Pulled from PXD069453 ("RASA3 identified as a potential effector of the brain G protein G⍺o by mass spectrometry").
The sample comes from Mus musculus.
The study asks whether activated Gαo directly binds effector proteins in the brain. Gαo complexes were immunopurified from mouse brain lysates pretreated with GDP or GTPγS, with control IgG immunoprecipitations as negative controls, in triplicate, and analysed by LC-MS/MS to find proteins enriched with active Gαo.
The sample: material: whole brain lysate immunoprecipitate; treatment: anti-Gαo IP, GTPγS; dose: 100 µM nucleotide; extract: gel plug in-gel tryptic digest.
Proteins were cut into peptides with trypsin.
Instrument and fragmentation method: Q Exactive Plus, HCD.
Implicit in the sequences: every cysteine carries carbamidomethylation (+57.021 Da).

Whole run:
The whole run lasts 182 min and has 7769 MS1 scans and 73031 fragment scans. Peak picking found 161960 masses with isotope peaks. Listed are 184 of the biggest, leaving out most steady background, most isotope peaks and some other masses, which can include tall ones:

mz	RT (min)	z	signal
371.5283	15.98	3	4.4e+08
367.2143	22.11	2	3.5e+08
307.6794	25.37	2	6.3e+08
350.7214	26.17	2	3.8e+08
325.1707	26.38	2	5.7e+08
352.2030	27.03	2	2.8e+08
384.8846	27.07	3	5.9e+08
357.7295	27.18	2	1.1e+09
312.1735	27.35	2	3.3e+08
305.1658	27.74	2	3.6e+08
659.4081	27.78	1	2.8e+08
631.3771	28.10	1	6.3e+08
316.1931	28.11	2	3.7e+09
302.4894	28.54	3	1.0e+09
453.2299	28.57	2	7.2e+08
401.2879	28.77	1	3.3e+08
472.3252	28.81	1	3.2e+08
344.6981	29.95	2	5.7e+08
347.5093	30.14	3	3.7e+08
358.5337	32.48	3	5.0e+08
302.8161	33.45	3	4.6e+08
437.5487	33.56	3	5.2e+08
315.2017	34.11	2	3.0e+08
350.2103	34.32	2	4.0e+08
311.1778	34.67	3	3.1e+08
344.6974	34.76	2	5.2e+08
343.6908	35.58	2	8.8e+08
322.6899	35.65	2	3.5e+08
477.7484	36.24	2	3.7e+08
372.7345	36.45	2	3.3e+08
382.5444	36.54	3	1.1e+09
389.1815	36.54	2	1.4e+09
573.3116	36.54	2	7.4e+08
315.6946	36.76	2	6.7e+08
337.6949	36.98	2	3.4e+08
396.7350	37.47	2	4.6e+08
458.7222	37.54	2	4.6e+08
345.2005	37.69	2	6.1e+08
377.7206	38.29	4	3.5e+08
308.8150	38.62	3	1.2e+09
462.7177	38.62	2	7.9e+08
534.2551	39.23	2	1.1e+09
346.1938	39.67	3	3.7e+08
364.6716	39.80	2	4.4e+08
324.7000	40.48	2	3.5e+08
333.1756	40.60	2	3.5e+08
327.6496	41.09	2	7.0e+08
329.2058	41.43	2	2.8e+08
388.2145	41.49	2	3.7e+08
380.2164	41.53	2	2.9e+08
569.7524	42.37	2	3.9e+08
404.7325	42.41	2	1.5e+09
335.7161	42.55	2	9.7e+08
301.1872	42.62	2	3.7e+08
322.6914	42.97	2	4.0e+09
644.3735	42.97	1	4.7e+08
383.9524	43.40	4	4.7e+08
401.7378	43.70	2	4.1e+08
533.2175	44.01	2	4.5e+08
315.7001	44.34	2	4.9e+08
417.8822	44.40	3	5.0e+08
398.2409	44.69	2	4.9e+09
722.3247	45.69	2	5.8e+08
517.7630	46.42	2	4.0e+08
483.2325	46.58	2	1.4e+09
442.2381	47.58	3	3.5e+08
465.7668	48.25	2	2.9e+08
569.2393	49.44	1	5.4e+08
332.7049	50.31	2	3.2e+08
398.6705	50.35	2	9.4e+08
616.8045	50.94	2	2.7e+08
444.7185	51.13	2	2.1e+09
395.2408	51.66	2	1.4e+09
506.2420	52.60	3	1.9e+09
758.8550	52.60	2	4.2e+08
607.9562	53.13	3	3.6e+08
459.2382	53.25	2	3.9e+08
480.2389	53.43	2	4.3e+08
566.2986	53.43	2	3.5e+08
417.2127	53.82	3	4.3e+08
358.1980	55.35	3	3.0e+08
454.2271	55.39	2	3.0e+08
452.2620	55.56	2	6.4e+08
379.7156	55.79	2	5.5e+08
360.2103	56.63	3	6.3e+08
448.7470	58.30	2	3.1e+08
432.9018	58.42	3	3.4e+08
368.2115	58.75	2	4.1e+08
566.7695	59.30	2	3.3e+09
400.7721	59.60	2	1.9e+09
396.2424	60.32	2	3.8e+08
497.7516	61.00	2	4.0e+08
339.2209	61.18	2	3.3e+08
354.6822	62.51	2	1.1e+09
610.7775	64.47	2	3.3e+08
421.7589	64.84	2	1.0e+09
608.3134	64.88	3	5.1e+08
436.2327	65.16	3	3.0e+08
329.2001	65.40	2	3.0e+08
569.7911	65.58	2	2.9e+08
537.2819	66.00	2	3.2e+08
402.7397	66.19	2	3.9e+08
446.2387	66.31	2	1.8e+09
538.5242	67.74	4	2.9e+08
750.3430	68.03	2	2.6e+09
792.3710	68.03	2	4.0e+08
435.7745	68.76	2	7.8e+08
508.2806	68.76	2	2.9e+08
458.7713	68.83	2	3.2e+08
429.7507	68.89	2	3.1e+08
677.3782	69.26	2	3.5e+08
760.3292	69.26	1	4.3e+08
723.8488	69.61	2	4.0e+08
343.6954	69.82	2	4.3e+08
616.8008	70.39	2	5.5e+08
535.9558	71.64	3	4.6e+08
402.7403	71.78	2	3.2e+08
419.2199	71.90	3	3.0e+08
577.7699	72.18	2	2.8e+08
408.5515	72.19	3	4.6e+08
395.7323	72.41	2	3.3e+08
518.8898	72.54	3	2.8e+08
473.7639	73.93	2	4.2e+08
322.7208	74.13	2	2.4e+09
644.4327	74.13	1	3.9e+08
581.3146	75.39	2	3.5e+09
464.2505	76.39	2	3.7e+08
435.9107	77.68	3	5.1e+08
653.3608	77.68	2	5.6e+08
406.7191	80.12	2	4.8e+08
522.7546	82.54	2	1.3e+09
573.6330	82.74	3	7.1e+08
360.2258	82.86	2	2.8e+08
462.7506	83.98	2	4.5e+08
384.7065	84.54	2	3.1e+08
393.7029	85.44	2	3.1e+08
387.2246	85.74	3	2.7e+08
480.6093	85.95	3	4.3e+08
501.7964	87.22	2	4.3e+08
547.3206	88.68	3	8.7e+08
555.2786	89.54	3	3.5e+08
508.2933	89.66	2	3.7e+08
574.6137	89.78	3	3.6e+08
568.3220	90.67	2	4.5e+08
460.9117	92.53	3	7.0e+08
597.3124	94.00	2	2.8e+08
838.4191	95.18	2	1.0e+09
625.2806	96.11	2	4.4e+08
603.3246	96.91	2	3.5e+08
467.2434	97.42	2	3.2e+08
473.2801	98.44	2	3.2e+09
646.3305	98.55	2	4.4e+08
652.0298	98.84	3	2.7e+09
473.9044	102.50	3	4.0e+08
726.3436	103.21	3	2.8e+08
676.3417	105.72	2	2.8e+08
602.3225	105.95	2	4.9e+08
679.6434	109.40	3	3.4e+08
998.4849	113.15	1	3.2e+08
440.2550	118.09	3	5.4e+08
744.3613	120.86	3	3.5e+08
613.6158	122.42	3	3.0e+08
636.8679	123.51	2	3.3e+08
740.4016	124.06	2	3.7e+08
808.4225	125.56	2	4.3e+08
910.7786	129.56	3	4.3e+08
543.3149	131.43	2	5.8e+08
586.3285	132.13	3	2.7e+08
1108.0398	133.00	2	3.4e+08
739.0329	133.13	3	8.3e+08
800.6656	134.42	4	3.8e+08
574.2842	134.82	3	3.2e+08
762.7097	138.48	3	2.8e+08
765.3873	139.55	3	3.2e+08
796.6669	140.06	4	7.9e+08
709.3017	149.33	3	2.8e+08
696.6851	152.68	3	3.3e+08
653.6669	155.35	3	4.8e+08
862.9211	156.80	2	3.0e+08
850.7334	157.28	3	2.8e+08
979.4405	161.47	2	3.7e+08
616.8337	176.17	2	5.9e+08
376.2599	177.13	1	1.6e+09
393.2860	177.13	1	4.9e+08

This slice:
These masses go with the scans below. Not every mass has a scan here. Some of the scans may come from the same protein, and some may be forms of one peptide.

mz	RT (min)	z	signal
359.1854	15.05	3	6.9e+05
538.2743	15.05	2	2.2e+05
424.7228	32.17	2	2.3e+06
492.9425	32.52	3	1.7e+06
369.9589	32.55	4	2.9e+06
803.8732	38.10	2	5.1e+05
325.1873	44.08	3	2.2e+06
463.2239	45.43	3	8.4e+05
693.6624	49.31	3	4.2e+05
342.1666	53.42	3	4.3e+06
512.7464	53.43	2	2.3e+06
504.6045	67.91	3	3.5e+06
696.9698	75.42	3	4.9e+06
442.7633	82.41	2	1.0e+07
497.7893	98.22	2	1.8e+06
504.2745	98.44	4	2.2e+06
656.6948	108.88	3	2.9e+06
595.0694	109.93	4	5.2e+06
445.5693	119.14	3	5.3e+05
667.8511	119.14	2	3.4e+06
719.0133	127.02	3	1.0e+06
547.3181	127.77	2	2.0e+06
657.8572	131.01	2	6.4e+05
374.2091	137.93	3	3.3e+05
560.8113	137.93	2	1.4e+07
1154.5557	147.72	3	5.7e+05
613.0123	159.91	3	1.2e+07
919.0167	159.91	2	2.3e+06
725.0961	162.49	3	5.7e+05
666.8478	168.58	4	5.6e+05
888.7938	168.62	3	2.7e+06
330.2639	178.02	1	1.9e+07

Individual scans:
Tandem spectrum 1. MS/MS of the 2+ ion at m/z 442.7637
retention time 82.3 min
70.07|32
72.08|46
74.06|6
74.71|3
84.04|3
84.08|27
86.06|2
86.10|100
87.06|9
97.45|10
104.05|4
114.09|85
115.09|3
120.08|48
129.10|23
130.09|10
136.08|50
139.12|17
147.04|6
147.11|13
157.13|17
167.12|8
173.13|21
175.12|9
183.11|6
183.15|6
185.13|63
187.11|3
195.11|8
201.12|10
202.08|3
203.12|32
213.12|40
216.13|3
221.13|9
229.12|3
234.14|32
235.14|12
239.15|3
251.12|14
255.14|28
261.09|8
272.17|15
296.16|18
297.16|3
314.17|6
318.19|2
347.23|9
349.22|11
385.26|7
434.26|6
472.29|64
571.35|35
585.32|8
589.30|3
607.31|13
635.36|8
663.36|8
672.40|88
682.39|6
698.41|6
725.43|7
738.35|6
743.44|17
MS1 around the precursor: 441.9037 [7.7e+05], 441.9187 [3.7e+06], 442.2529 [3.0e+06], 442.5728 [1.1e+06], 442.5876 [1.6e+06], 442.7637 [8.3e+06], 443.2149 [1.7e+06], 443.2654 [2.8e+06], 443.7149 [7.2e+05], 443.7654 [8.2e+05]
Potential peptides: unknown

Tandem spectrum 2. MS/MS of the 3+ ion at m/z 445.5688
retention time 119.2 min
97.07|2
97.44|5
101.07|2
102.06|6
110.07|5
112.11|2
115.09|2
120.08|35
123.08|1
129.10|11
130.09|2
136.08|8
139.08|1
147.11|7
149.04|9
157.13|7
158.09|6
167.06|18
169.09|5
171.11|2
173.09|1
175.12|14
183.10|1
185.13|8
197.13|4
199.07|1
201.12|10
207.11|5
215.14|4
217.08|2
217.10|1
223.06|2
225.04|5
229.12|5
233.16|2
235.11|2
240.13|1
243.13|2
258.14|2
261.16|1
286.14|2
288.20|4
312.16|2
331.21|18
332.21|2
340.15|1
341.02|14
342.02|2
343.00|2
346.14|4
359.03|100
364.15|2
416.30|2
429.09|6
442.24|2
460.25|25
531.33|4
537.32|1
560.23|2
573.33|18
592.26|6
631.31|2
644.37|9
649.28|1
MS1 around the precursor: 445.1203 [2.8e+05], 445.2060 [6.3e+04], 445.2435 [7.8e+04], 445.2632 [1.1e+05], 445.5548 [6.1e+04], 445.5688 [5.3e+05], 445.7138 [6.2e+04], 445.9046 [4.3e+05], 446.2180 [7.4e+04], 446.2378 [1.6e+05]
Potential peptides:
- FSEIDVALEGVR | 0.99
From: EF-hand domain-containing protein D1 (Efhd1, Q9D4J1)
Annotation: 102.06 imm. E | 120.08 imm. F | 158.09 y1-17 | 175.12 y1 | 207.11 a2 | 217.10 b2-18 | 235.11 b2 | 286.14 int. DVA | 331.21 y3 | 346.14 b3-18 | 364.15 b3 | 442.24 y4-18 | 460.25 y4 | 573.33 y5 | 592.26 b5 | 644.37 y6

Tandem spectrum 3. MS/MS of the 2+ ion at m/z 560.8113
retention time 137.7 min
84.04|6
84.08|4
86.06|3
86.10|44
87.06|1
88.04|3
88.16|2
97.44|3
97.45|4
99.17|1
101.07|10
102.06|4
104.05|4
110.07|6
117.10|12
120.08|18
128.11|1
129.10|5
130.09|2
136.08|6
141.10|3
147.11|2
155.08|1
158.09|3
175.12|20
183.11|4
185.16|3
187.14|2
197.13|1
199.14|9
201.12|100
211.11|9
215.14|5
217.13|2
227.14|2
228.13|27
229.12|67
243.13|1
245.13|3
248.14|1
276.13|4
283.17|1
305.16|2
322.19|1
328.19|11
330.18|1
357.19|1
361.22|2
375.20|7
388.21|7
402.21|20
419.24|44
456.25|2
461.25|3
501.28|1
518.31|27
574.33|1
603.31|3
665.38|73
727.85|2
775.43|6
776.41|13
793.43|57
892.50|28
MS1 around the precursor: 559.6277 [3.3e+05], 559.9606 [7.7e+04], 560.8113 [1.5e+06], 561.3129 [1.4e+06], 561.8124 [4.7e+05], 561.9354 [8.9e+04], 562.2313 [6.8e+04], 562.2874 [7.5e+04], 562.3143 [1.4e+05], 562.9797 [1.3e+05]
Potential peptides:
- DIVQFVPFR | 0.99
From: Copine-5 (Cpne5, Q8JZW4) (or a close relative)
Annotation: 84.04 imm. Q-17 | 86.10 imm. L/I | 88.04 a1 | 101.07 imm. Q | 120.08 imm. F | 158.09 y1-17 | 175.12 y1 | 197.13 int. VP | 201.12 a2 | 211.11 b2-18 | 217.13 int. PF-28 | 228.13 int. VQ | 229.12 b2 | 245.13 int. PF | 248.14 int. QF-28 | 276.13 int. QF | 305.16 y2-17 | 322.19 y2 | 328.19 b3 | 375.20 int. VQF | 402.21 y3-17 | 419.24 y3 | 456.25 b4 | 501.28 y4-17 | 518.31 y4 | 603.31 b5 | 665.38 y5 | 776.41 y6-17 | 793.43 y6 | 892.50 y7

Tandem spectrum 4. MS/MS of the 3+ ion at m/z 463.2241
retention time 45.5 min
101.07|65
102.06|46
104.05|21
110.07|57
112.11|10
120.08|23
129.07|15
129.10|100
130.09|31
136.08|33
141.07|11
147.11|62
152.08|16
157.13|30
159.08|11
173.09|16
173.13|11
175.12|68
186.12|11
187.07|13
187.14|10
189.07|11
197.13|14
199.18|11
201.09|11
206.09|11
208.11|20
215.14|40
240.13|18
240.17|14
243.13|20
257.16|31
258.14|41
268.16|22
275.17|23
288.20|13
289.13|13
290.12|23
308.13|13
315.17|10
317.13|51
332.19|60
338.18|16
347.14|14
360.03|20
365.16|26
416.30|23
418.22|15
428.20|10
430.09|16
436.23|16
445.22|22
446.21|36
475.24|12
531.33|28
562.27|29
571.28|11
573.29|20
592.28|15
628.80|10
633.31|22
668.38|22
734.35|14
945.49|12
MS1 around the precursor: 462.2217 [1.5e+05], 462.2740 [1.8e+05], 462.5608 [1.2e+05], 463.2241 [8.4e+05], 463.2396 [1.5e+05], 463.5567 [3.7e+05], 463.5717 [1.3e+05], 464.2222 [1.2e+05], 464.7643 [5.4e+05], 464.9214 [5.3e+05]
Potential peptides:
- (+26)-LQAGEETASHYR | 0.70
- something else | 0.30
From: Neurochondrin (Ncdn, Q9Z0E0), if the peptide is right
Annotation: 101.07 imm. Q | 102.06 imm. E | 110.07 imm. H | 112.11 a1 | 136.08 imm. Y | 175.12 y1 | 240.17 a2 | 268.16 b2 | 338.18 y2 | 475.24 y3 | 562.27 y4 | 633.31 y5 | 734.35 y6

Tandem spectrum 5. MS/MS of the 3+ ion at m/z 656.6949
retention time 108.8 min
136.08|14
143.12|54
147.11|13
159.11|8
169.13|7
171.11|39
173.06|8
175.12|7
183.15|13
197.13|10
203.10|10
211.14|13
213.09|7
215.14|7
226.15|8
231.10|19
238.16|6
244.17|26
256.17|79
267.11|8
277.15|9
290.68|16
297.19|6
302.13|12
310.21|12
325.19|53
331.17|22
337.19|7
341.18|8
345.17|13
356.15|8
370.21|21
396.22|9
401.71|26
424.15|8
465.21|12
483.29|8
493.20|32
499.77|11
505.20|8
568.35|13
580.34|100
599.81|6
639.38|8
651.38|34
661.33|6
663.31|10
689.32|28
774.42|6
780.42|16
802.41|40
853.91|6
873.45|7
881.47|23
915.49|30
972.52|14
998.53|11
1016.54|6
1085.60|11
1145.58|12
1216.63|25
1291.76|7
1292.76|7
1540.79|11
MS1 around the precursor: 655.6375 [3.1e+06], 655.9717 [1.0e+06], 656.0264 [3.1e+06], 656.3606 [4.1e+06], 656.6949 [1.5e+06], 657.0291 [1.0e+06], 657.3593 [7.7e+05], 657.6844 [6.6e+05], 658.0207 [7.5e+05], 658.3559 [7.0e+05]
Potential peptides: no reliable match

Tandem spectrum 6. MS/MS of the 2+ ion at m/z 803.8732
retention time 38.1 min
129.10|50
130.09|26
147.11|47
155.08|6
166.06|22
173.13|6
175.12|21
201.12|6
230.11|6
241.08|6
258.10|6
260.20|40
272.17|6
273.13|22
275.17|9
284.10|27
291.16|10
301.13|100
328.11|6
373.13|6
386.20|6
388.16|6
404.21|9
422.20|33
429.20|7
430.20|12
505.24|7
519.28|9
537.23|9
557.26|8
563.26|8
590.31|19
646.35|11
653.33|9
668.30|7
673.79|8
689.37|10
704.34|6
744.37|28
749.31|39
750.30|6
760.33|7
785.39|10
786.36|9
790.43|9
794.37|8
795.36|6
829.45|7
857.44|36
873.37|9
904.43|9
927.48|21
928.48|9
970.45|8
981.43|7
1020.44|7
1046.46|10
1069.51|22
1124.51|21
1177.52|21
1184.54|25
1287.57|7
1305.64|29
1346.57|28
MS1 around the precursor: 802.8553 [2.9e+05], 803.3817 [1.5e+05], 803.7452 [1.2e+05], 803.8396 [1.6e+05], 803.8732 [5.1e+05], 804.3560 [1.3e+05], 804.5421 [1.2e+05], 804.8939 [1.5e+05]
Potential peptides:
- TRGDKGEIPDDMGSK isolated at M+1 | 0.90
From: Disks large homolog 1 (Dlg1, Q811D0)
Annotation: 129.10 y1-18 | 130.09 y1-17 | 147.11 y1 | 291.16 y3 | 328.11 int. PDD | 422.20 y4 | 430.20 b4 | 537.23 y5 | 744.37 b7 | 749.31 y7 | 794.37 precursor-18^2+ | 857.44 b8 | 1069.51 b10 | 1184.54 b11

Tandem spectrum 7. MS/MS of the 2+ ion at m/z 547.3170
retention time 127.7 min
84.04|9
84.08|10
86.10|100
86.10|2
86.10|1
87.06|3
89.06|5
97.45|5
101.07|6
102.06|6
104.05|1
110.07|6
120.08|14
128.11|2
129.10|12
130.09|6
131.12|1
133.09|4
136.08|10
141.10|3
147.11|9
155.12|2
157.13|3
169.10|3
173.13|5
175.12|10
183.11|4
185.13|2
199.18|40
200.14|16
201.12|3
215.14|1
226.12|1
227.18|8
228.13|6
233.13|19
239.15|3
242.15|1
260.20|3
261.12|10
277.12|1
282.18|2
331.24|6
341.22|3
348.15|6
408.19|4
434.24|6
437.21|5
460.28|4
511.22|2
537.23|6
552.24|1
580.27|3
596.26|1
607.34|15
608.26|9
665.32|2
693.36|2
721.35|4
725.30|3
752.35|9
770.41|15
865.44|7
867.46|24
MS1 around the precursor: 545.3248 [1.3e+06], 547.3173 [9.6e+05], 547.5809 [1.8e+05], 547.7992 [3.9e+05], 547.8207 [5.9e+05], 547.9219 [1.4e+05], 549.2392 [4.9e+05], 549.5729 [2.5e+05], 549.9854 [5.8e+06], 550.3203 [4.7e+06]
Potential peptides:
- IIPYFEALK | 0.99
From: Rho GTPase-activating protein 35 (Arhgap35, Q91YM2)
Annotation: 84.04 imm. E-18 | 84.08 imm. K-17 | 86.10 imm. L/I | 102.06 imm. E | 120.08 imm. F | 129.10 y1-18 | 130.09 y1-17 | 136.08 imm. Y | 147.11 y1 | 157.13 int. AL-28 | 185.13 int. AL | 199.18 a2 | 227.18 b2 | 233.13 int. PY-28 | 260.20 y2 | 261.12 int. PY | 277.12 int. FE | 331.24 y3 | 348.15 int. FEA | 408.19 int. PYF | 434.24 y7^2+ | 460.28 y4 | 511.22 int. YFEA | 537.23 int. PYFE | 607.34 y5 | 721.35 int. PYFEAL | 770.41 y6 | 867.46 y7

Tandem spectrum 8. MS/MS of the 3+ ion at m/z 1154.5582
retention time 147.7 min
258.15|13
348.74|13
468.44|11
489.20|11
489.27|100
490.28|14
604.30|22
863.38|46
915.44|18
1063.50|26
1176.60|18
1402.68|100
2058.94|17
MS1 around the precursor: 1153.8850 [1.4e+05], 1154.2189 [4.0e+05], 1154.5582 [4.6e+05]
Potential peptides:
- VASFCTLTDLQHGQELEGAPELSLCVDPTSGK isolated at M+2 | 0.55
- something else | 0.45
From: Signal-induced proliferation-associated 1-like protein 2 (Sipa1l2, Q80TE4), if the peptide is right
Annotation: 258.15 b3 | 489.27 y5 | 604.30 y6 | 863.38 y8 | 1063.50 y10 | 1176.60 y11 | 1402.68 y13

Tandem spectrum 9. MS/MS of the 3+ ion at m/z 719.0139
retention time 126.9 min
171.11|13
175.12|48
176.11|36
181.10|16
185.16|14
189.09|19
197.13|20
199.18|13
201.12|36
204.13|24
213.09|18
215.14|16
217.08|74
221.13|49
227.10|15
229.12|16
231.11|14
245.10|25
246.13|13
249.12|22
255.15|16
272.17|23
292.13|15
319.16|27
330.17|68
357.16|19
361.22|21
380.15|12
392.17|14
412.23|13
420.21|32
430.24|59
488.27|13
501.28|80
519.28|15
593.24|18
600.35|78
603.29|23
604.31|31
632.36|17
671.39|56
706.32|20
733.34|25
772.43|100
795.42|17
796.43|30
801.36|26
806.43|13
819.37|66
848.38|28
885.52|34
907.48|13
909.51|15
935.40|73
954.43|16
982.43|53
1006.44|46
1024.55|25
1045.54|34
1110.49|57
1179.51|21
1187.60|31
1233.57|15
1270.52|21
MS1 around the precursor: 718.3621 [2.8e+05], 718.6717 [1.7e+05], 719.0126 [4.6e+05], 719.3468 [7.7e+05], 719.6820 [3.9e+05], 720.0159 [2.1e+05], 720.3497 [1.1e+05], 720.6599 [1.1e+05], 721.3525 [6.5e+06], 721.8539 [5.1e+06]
Potential peptides:
- RSMIDDTYQCLTAVAGTPR | 0.99
From: Neurochondrin (Ncdn, Q9Z0E0)
Annotation: 171.11 int. AV | 175.12 y1 | 189.09 int. DT-28 | 197.13 int. LT-18 | 201.12 int. ID-28 | 215.14 int. LT | 217.08 int. DT | 229.12 int. ID | 255.15 y2-17 | 272.17 y2 | 292.13 int. YQ | 380.15 int. DTY | 412.23 y4-18 | 430.24 y4 | 488.27 b4 | 501.28 y5 | 600.35 y6 | 603.29 b5 | 671.39 y7 | 772.43 y8 | 801.36 b7-18 | 819.37 b7 | 885.52 y9 | 954.43 a8 | 982.43 b8 | 1045.54 y10 | 1110.49 b9 | 1270.52 b10

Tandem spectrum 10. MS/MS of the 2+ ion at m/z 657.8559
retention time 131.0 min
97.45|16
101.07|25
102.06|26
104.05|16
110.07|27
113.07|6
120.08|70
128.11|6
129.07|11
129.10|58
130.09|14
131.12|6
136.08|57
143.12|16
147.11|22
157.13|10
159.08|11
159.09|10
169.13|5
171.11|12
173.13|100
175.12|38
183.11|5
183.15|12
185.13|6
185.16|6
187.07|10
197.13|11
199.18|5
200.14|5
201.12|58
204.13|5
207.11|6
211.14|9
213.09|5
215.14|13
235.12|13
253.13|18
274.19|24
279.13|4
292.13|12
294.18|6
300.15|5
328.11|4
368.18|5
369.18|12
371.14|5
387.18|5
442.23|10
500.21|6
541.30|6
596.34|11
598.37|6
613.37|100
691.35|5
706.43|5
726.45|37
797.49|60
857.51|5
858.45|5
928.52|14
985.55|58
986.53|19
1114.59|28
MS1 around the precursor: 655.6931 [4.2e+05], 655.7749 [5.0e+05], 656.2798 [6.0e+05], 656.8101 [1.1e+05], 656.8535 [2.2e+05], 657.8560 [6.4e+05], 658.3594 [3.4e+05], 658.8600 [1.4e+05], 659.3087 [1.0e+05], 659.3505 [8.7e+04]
Potential peptides:
- SLEGMALPLEVR | 0.99
From: Disco interacting protein 2 homolog C (Dip2c, E9PWR4)
Annotation: 102.06 imm. E | 104.05 imm. M | 157.13 int. AL-28 | 159.08 int. EG-28 | 173.13 a2 | 175.12 y1 | 183.11 b2-18 | 183.15 int. LP-28 | 185.13 int. AL | 187.07 int. EG | 201.12 b2 | 211.14 int. LP | 274.19 y2 | 300.15 int. LEG | 369.18 b4-18 | 387.18 b4 | 500.21 b5-18 | 596.34 y5-17 | 613.37 y5 | 726.45 y6 | 797.49 y7 | 928.52 y8 | 985.55 y9 | 1114.59 y10

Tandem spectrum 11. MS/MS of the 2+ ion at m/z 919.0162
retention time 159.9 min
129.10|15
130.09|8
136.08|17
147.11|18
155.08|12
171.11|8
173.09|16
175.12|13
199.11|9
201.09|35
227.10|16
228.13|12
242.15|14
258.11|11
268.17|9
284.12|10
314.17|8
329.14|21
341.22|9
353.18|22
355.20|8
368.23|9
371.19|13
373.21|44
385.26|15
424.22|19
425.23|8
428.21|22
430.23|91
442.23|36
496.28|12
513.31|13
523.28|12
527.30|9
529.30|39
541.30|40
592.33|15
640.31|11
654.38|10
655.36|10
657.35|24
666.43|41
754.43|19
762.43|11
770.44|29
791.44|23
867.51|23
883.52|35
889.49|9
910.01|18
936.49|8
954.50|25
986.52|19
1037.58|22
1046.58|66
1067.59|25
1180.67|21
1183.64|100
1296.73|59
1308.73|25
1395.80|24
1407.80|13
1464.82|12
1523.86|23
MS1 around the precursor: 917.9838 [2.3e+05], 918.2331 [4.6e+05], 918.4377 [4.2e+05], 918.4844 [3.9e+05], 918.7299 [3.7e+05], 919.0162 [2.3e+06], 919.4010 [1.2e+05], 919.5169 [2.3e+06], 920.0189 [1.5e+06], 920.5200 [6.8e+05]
Potential peptides:
- EAIGAVIHYLLQVGPEK | 0.99
From: Neurochondrin (Ncdn, Q9Z0E0)
Annotation: 129.10 y1-18 | 130.09 y1-17 | 136.08 imm. Y | 147.11 y1 | 155.08 int. GP | 171.11 int. IG | 173.09 a2 | 199.11 int. PE-28 | 201.09 b2 | 227.10 int. PE | 228.13 int. QV | 242.15 int. LQ | 284.12 int. GPE | 314.17 b3 | 341.22 int. LQV | 353.18 b4-18 | 355.20 y3-18 | 371.19 b4 | 373.21 y3 | 424.22 b5-18 | 430.23 y4 | 442.23 b5 | 513.31 a6 | 523.28 b6-18 | 527.30 int. IHYL | 529.30 y5 | 541.30 b6 | 592.33 y10^2+ | 654.38 b7 | 657.35 y6 | 762.43 y14^2+ | 770.44 y7 | 791.44 b8 | 883.52 y8 | 910.01 precursor-18^2+ | 936.49 b9-18 | 954.50 b9 | 1046.58 y9 | 1067.59 b10 | 1180.67 b11 | 1183.64 y10 | 1296.73 y11 | 1308.73 b12 | 1395.80 y12 | 1407.80 b13 | 1464.82 b14 | 1523.86 y14

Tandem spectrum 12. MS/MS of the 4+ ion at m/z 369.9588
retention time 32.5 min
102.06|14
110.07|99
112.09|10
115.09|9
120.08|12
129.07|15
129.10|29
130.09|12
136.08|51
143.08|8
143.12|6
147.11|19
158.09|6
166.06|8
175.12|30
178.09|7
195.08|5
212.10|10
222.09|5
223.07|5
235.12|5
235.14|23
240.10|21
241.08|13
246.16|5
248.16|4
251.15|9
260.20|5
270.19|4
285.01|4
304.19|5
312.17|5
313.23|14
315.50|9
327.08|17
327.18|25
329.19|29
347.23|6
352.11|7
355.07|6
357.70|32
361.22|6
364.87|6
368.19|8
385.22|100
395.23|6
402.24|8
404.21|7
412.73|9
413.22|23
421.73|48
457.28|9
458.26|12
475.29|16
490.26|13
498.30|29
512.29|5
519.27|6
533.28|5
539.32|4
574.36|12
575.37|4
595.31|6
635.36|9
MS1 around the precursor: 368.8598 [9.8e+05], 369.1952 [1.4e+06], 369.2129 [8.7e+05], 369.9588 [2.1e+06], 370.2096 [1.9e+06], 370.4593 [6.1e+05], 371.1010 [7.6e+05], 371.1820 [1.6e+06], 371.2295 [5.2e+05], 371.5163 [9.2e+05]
Potential peptides:
- RLDIHQGTARPGR | 0.99
From: EF-hand domain-containing protein D1 (Efhd1, Q9D4J1)
Annotation: 110.07 imm. H | 112.09 imm. R-17 | 158.09 y1-17 | 175.12 y1 | 251.15 int. IH | 270.19 b2 | 312.17 y3-17 | 327.18 y9^3+ | 329.19 y3 | 357.70 y7^2+ | 364.87 y10^3+ | 368.19 b3-17 | 385.22 b3 | 412.73 y8-18^2+ | 413.22 y8-17^2+ | 421.73 y8^2+ | 490.26 y9^2+ | 498.30 b4 | 595.31 y11-18^2+ | 635.36 b5

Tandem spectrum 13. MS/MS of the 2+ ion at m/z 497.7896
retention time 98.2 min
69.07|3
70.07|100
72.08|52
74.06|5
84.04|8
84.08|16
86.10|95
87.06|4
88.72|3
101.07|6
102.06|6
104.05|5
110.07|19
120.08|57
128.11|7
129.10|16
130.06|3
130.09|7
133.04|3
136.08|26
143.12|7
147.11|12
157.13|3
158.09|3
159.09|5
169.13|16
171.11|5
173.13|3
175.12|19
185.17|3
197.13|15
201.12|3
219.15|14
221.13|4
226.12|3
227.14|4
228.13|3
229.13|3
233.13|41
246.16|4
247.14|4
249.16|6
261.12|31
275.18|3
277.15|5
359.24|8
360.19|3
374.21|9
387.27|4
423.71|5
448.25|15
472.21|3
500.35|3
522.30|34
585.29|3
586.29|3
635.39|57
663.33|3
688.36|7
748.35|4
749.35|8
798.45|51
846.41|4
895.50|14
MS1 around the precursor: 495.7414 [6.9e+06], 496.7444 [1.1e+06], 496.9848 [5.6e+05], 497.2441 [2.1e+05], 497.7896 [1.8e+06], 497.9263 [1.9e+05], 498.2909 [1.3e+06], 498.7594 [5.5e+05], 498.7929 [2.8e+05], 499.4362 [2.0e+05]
Potential peptides:
- VPYLYIAR | 0.99
From: NACHT and WD repeat domain-containing protein 2 (Nwd2, Q6P5U7)
Annotation: 70.07 imm. P | 72.08 imm. V | 86.10 imm. L/I | 136.08 imm. Y | 158.09 y1-17 | 169.13 a2 | 175.12 y1 | 197.13 b2 | 233.13 int. PY-28 | 246.16 y2 | 249.16 int. YL-28 | 261.12 int. PY | 277.15 int. YL | 359.24 y3 | 360.19 b3 | 374.21 int. PYL | 448.25 y7^2+ | 522.30 y4 | 635.39 y5 | 798.45 y6 | 895.50 y7

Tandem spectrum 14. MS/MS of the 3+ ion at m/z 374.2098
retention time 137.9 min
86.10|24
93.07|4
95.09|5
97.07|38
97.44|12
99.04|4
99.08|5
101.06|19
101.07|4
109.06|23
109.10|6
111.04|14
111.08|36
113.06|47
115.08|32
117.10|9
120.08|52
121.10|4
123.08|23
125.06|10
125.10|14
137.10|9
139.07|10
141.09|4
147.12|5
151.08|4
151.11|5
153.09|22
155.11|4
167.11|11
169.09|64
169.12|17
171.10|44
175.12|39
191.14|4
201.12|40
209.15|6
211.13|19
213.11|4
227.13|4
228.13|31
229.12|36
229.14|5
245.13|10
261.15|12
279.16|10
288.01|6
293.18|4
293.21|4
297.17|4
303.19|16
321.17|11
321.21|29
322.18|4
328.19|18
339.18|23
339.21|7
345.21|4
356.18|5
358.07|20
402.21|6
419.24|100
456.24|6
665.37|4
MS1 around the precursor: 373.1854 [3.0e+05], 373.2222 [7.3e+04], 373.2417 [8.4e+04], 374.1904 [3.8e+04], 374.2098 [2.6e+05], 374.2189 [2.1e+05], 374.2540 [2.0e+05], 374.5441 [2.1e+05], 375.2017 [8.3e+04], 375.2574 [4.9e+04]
The same neutral mass as scan 3, at another charge and at about the same time. Shared peaks include scan 3's b2, b3, b4, y1, y2, y3 and y5.
Potential peptides:
- DIVQFVPFR | 0.99
From: Copine-5 (Cpne5, Q8JZW4) (or a close relative)
Annotation: 86.10 imm. L/I | 101.07 imm. Q | 120.08 imm. F | 175.12 y1 | 201.12 a2 | 229.12 b2 | 322.18 y2 | 328.19 b3 | 402.21 y3-17 | 419.24 y3 | 456.24 b4 | 665.37 y5

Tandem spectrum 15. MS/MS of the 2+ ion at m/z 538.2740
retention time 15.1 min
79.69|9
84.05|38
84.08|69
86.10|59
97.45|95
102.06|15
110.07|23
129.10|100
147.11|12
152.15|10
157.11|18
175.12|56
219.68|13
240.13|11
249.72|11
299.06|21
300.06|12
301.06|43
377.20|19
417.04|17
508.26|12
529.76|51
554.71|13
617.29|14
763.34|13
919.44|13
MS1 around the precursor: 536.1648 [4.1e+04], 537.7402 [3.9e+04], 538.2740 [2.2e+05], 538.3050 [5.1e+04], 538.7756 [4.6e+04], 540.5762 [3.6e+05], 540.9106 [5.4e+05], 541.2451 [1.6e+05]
Potential peptides:
- RRQEEAMR | 0.98
From: Protein TANC2 (Tanc2, A2A690)
Annotation: 84.05 imm. E-18 | 102.06 imm. E | 157.11 y1-18 | 175.12 y1 | 377.20 y3 | 529.76 precursor-17^2+ | 763.34 y6 | 919.44 y7

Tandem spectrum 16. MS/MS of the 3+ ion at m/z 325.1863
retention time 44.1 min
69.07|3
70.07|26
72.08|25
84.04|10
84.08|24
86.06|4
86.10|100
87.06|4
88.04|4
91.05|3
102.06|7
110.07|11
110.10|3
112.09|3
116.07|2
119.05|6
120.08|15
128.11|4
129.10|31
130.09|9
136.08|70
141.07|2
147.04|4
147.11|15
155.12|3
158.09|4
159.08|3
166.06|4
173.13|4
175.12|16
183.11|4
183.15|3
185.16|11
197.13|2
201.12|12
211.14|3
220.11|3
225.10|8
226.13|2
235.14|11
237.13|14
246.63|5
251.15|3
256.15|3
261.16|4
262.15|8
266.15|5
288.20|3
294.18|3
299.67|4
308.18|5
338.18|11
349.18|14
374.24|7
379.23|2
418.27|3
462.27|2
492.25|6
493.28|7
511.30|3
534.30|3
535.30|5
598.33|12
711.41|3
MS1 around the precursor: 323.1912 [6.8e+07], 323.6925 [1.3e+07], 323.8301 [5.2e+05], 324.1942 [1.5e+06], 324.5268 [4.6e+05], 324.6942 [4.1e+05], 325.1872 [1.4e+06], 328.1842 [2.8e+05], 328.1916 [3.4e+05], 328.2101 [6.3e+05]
Potential peptides:
- YVISHLNK | 0.99
From: Rho GTPase-activating protein 35 (Arhgap35, Q91YM2)
Annotation: 72.08 imm. V | 84.08 imm. K-17 | 86.10 imm. L/I | 87.06 imm. N | 110.07 imm. H | 129.10 y1-18 | 130.09 y1-17 | 136.08 imm. Y | 147.11 y1 | 173.13 int. IS-28 | 183.11 int. IS-18 | 201.12 int. IS | 225.10 int. SH | 235.14 a2 | 251.15 int. HL | 256.15 y4^2+ | 261.16 y2 | 299.67 y5^2+ | 338.18 int. ISH | 374.24 y3 | 511.30 y4 | 598.33 y5 | 711.41 y6

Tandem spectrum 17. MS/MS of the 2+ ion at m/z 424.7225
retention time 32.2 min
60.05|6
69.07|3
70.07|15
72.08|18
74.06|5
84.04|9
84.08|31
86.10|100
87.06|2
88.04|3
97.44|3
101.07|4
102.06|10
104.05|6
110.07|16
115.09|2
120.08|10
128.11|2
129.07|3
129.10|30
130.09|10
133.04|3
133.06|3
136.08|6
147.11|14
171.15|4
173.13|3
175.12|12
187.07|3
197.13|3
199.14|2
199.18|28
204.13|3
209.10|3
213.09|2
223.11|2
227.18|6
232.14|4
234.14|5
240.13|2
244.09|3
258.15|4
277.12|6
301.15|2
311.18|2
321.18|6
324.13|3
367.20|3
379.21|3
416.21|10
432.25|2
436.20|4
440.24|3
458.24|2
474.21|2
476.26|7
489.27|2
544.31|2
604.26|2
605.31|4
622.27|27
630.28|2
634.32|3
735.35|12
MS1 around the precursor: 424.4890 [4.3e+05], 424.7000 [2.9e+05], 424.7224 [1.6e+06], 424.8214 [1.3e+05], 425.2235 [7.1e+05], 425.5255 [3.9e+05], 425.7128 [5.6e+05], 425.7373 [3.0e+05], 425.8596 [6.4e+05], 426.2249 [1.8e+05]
Potential peptides:
- ILGEDSSK | 0.99
From: Serpin B6 (Serpinb6, Q60854)
Annotation: 60.05 imm. S | 84.04 imm. E-18 | 84.08 imm. K-17 | 86.10 imm. L/I | 88.04 imm. D | 102.06 imm. E | 129.10 y1-18 | 130.09 y1-17 | 147.11 y1 | 187.07 int. GE | 199.18 a2 | 227.18 b2 | 234.14 y2 | 321.18 y3 | 436.20 y4 | 604.26 y6-18 | 622.27 y6 | 735.35 y7

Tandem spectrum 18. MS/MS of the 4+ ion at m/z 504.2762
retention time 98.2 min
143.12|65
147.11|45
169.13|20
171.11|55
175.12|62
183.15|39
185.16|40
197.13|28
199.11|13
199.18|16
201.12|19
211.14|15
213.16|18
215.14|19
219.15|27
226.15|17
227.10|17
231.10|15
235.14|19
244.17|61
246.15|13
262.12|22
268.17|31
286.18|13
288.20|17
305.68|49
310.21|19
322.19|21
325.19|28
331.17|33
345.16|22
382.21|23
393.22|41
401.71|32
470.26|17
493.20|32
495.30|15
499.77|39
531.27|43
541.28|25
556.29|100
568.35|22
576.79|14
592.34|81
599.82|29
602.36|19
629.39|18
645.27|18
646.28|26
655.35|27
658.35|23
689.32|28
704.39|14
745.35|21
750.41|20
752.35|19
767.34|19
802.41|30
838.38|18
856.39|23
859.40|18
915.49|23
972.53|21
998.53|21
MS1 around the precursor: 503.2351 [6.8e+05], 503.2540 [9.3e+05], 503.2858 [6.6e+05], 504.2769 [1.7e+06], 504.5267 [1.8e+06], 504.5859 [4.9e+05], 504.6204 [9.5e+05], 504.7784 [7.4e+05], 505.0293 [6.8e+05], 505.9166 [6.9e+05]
Potential peptides: no reliable match

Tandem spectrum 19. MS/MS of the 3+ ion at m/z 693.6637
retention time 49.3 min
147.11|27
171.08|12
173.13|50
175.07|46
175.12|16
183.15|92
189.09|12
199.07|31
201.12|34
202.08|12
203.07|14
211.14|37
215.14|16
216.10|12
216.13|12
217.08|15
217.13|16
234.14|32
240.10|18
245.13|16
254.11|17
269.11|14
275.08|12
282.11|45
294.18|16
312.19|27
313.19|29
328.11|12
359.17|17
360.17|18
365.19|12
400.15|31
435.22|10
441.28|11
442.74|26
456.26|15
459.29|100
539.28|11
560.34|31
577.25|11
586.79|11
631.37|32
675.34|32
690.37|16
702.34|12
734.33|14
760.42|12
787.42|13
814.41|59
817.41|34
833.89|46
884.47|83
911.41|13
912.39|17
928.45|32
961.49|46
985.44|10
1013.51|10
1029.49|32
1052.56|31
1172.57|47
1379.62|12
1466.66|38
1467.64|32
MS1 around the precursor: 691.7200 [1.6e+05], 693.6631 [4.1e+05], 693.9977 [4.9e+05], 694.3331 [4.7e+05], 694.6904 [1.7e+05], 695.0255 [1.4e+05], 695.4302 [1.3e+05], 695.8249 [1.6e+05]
Potential peptides:
- DSPITVSDSSESNEATPSKK | 0.98
From: NACHT and WD repeat domain-containing protein 2 (Nwd2, Q6P5U7)
Annotation: 147.11 y1 | 175.07 a2 | 203.07 b2 | 282.11 b3-18 | 294.18 int. PIT-18 | 312.19 int. PIT | 313.19 int. PSK | 441.28 y4-18 | 459.29 y4 | 560.34 y5 | 631.37 y6 | 760.42 y7 | 833.89 y16^2+ | 961.49 y9 | 1379.62 y13 | 1466.66 y14

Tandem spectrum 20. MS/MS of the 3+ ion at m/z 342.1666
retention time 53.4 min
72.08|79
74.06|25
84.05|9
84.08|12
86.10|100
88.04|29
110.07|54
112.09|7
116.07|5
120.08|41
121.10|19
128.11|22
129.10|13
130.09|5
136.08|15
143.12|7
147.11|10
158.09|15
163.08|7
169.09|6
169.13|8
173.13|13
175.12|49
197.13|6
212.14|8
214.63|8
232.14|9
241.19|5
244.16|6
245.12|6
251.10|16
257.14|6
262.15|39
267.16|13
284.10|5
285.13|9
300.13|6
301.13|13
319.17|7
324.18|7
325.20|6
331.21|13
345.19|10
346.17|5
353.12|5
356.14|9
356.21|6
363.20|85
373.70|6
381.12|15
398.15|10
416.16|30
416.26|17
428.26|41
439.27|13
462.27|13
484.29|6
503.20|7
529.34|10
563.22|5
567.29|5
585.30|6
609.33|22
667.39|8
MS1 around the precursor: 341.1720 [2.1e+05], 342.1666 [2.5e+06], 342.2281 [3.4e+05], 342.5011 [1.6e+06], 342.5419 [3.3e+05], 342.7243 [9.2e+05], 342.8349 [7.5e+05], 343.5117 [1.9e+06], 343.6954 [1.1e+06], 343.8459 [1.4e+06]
Potential peptides:
- DYHFVTSR | 0.99
From: Disks large homolog 1 (Dlg1, Q811D0)
Annotation: 72.08 imm. V | 74.06 imm. T | 88.04 a1 | 110.07 imm. H | 112.09 imm. R-17 | 120.08 imm. F | 136.08 imm. Y | 158.09 y1-17 | 175.12 y1 | 245.12 y2-17 | 251.10 a2 | 257.14 int. HF-28 | 262.15 y2 | 285.13 int. HF | 301.13 int. YH | 345.19 y3-18 | 346.17 y3-17 | 363.20 y3 | 373.70 y6^2+ | 398.15 b3-18 | 416.16 b3 | 462.27 y4 | 563.22 b4 | 609.33 y5

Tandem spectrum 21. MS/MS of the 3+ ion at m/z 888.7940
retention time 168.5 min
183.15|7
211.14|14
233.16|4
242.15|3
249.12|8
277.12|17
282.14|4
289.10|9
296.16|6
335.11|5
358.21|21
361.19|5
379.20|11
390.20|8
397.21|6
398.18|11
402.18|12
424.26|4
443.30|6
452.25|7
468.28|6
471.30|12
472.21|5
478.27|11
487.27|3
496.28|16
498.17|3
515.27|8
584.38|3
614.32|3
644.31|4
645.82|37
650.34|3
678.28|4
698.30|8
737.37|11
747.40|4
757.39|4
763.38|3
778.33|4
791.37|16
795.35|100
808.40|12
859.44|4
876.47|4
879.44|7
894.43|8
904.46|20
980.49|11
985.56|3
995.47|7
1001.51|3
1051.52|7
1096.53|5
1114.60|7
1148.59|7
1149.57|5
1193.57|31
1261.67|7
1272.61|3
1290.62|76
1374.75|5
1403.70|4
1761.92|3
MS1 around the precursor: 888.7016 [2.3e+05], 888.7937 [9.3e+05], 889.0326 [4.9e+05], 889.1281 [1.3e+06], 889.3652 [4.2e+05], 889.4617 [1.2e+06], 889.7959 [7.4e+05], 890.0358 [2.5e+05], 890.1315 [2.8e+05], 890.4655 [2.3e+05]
Potential peptides:
- FELCQLLPLFLPPTTVPPECHR | 0.99
From: Neurochondrin (Ncdn, Q9Z0E0)
Annotation: 183.15 int. LP-28 | 211.14 int. LP | 242.15 int. QL | 249.12 a2 | 277.12 b2 | 289.10 int. CQ | 296.16 int. PPT | 358.21 int. PLF | 390.20 b3 | 397.21 int. PPTT | 398.18 y6^2+ | 402.18 int. LCQ | 471.30 int. LPLF | 472.21 y3 | 496.28 int. PPTTV | 515.27 int. LCQL | 645.82 y11^2+ | 678.28 b5 | 698.30 y5 | 763.38 a6 | 778.33 y6-17 | 791.37 b6 | 795.35 y6 | 876.47 a7 | 894.43 y7 | 904.46 b7 | 995.47 y8 | 1001.51 b8 | 1096.53 y9 | 1114.60 b9 | 1193.57 y10 | 1261.67 b10 | 1272.61 y11-18 | 1290.62 y11 | 1374.75 b11 | 1403.70 y12

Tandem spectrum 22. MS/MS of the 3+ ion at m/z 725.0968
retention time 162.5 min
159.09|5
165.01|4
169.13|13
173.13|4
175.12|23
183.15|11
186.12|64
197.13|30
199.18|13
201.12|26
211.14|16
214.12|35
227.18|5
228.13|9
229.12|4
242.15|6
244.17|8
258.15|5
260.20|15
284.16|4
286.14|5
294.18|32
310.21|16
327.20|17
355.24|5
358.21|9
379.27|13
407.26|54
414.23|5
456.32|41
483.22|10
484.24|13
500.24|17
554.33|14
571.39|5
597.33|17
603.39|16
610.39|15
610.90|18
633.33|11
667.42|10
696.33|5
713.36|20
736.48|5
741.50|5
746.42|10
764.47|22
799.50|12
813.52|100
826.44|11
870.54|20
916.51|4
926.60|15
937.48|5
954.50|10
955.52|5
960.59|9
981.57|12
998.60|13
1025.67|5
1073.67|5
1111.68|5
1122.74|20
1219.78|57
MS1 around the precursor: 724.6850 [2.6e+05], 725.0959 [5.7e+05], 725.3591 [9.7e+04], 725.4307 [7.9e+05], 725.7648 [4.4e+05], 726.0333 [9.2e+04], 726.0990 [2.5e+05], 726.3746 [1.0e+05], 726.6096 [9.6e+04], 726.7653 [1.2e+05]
Potential peptides:
- NVLSGQNLQPPVIPLFPVIK | 0.99
From: Rap guanine nucleotide exchange factor 2 (Rapgef2, Q8CHG7)
Annotation: 169.13 int. PV-28 | 173.13 int. LS-28 | 183.15 int. IP-28 | 186.12 a2 | 197.13 int. PV | 201.12 int. LS | 211.14 int. IP | 214.12 b2 | 228.13 int. NL | 242.15 int. LQ | 258.15 int. LSG | 260.20 y2 | 294.18 int. PPV | 310.21 int. PVI | 327.20 b3 | 358.21 int. PLF | 407.26 y7^2+ | 414.23 b4 | 456.32 y4 | 554.33 int. PLFPV | 603.39 y5 | 610.39 y11^2+ | 610.90 y11^2+ iso1 | 667.42 int. PVIPLF | 696.33 b7-17 | 713.36 b7 | 813.52 y7 | 826.44 b8 | 926.60 y8 | 937.48 b9-17 | 954.50 b9 | 1025.67 y9 | 1122.74 y10 | 1219.78 y11

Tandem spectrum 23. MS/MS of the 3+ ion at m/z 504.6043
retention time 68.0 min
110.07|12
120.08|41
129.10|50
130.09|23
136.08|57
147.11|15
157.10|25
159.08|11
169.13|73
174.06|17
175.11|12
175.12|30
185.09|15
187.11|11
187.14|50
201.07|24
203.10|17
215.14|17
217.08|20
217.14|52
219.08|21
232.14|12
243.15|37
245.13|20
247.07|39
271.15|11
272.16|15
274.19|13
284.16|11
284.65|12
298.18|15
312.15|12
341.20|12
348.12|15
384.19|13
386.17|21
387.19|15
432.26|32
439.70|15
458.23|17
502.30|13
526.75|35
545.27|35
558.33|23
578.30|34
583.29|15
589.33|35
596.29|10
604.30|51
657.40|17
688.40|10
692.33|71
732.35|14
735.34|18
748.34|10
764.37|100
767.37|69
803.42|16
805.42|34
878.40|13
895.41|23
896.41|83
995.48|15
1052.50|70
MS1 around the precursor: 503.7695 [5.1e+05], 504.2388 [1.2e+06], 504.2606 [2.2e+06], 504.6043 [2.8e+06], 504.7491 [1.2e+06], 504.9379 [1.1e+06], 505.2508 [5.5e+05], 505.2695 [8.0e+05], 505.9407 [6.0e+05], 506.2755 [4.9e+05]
Potential peptides:
- GKHCILDVSGNAIK | 0.90
From: Disks large homolog 1 (Dlg1, Q811D0) (or a close relative)
Annotation: 110.07 imm. H | 129.10 y1-18 | 130.09 y1-17 | 147.11 y1 | 502.30 y5 | 589.33 y6 | 596.29 b5 | 688.40 y7 | 803.42 y8

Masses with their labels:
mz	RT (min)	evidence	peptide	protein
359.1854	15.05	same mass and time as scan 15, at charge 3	RRQEEAMR	Tanc2
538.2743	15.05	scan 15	RRQEEAMR	Tanc2
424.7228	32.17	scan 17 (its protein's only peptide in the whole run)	ILGEDSSK	Serpinb6 (rests on one peptide)
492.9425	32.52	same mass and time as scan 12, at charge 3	RLDIHQGTARPGR	Efhd1
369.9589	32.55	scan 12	RLDIHQGTARPGR	Efhd1
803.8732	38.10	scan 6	TRGDKGEIPDDMGSK isolated at M+1	Dlg1
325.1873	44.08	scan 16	YVISHLNK	Arhgap35
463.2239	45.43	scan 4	(+26)-LQAGEETASHYR (uncertain)	Ncdn, if the peptide is right
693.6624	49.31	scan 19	DSPITVSDSSESNEATPSKK	Nwd2
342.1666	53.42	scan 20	DYHFVTSR	Dlg1
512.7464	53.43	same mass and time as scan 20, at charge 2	DYHFVTSR	Dlg1
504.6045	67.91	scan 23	GKHCILDVSGNAIK	Dlg1 (or a close relative)
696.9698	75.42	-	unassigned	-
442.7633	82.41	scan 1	unassigned	-
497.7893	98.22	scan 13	VPYLYIAR	Nwd2
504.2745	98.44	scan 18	unassigned	-
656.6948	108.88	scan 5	unassigned	-
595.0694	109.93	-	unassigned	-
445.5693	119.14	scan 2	FSEIDVALEGVR	Efhd1
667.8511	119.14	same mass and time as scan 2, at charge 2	FSEIDVALEGVR	Efhd1
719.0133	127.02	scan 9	RSMIDDTYQCLTAVAGTPR	Ncdn
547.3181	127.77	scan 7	IIPYFEALK	Arhgap35
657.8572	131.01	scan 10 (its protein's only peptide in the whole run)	SLEGMALPLEVR	Dip2c (rests on one peptide)
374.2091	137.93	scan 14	DIVQFVPFR	Cpne5 (or a close relative)
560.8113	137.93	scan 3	DIVQFVPFR	Cpne5 (or a close relative)
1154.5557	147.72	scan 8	VASFCTLTDLQHGQELEGAPELSLCVDPTSGK isolated at M+2 (uncertain)	Sipa1l2, if the peptide is right
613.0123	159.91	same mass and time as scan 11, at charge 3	EAIGAVIHYLLQVGPEK	Ncdn
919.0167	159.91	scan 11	EAIGAVIHYLLQVGPEK	Ncdn
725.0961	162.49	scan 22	NVLSGQNLQPPVIPLFPVIK	Rapgef2
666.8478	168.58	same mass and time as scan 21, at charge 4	FELCQLLPLFLPPTTVPPECHR	Ncdn
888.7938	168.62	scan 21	FELCQLLPLFLPPTTVPPECHR	Ncdn
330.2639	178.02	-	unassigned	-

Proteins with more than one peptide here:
- Scans 2 and 12: 2 peptides of EF-hand domain-containing protein D1 (Efhd1, Q9D4J1). These scans cover residues 63-75 and 176-187 of its 240 residues.
- Scans 6, 20 and 23: 3 peptides of Disks large homolog 1 (Dlg1, Q811D0). These scans cover residues 664-678, 760-767 and 804-817 of its 905 residues. 1 of the peptides could also come from a close relative.
- Scans 7 and 16: 2 peptides of Rho GTPase-activating protein 35 (Arhgap35, Q91YM2). These scans cover residues 256-264 and 1374-1381 of its 1499 residues.
- Scans 9, 11 and 21: 3 peptides of Neurochondrin (Ncdn, Q9Z0E0). These scans cover residues 149-167, 238-259 and 370-386 of its 729 residues. Scan 4 may belong here too.
- Scans 13 and 19: 2 peptides of NACHT and WD repeat domain-containing protein 2 (Nwd2, Q6P5U7). These scans cover residues 703-710 and 1700-1719 of its 1742 residues.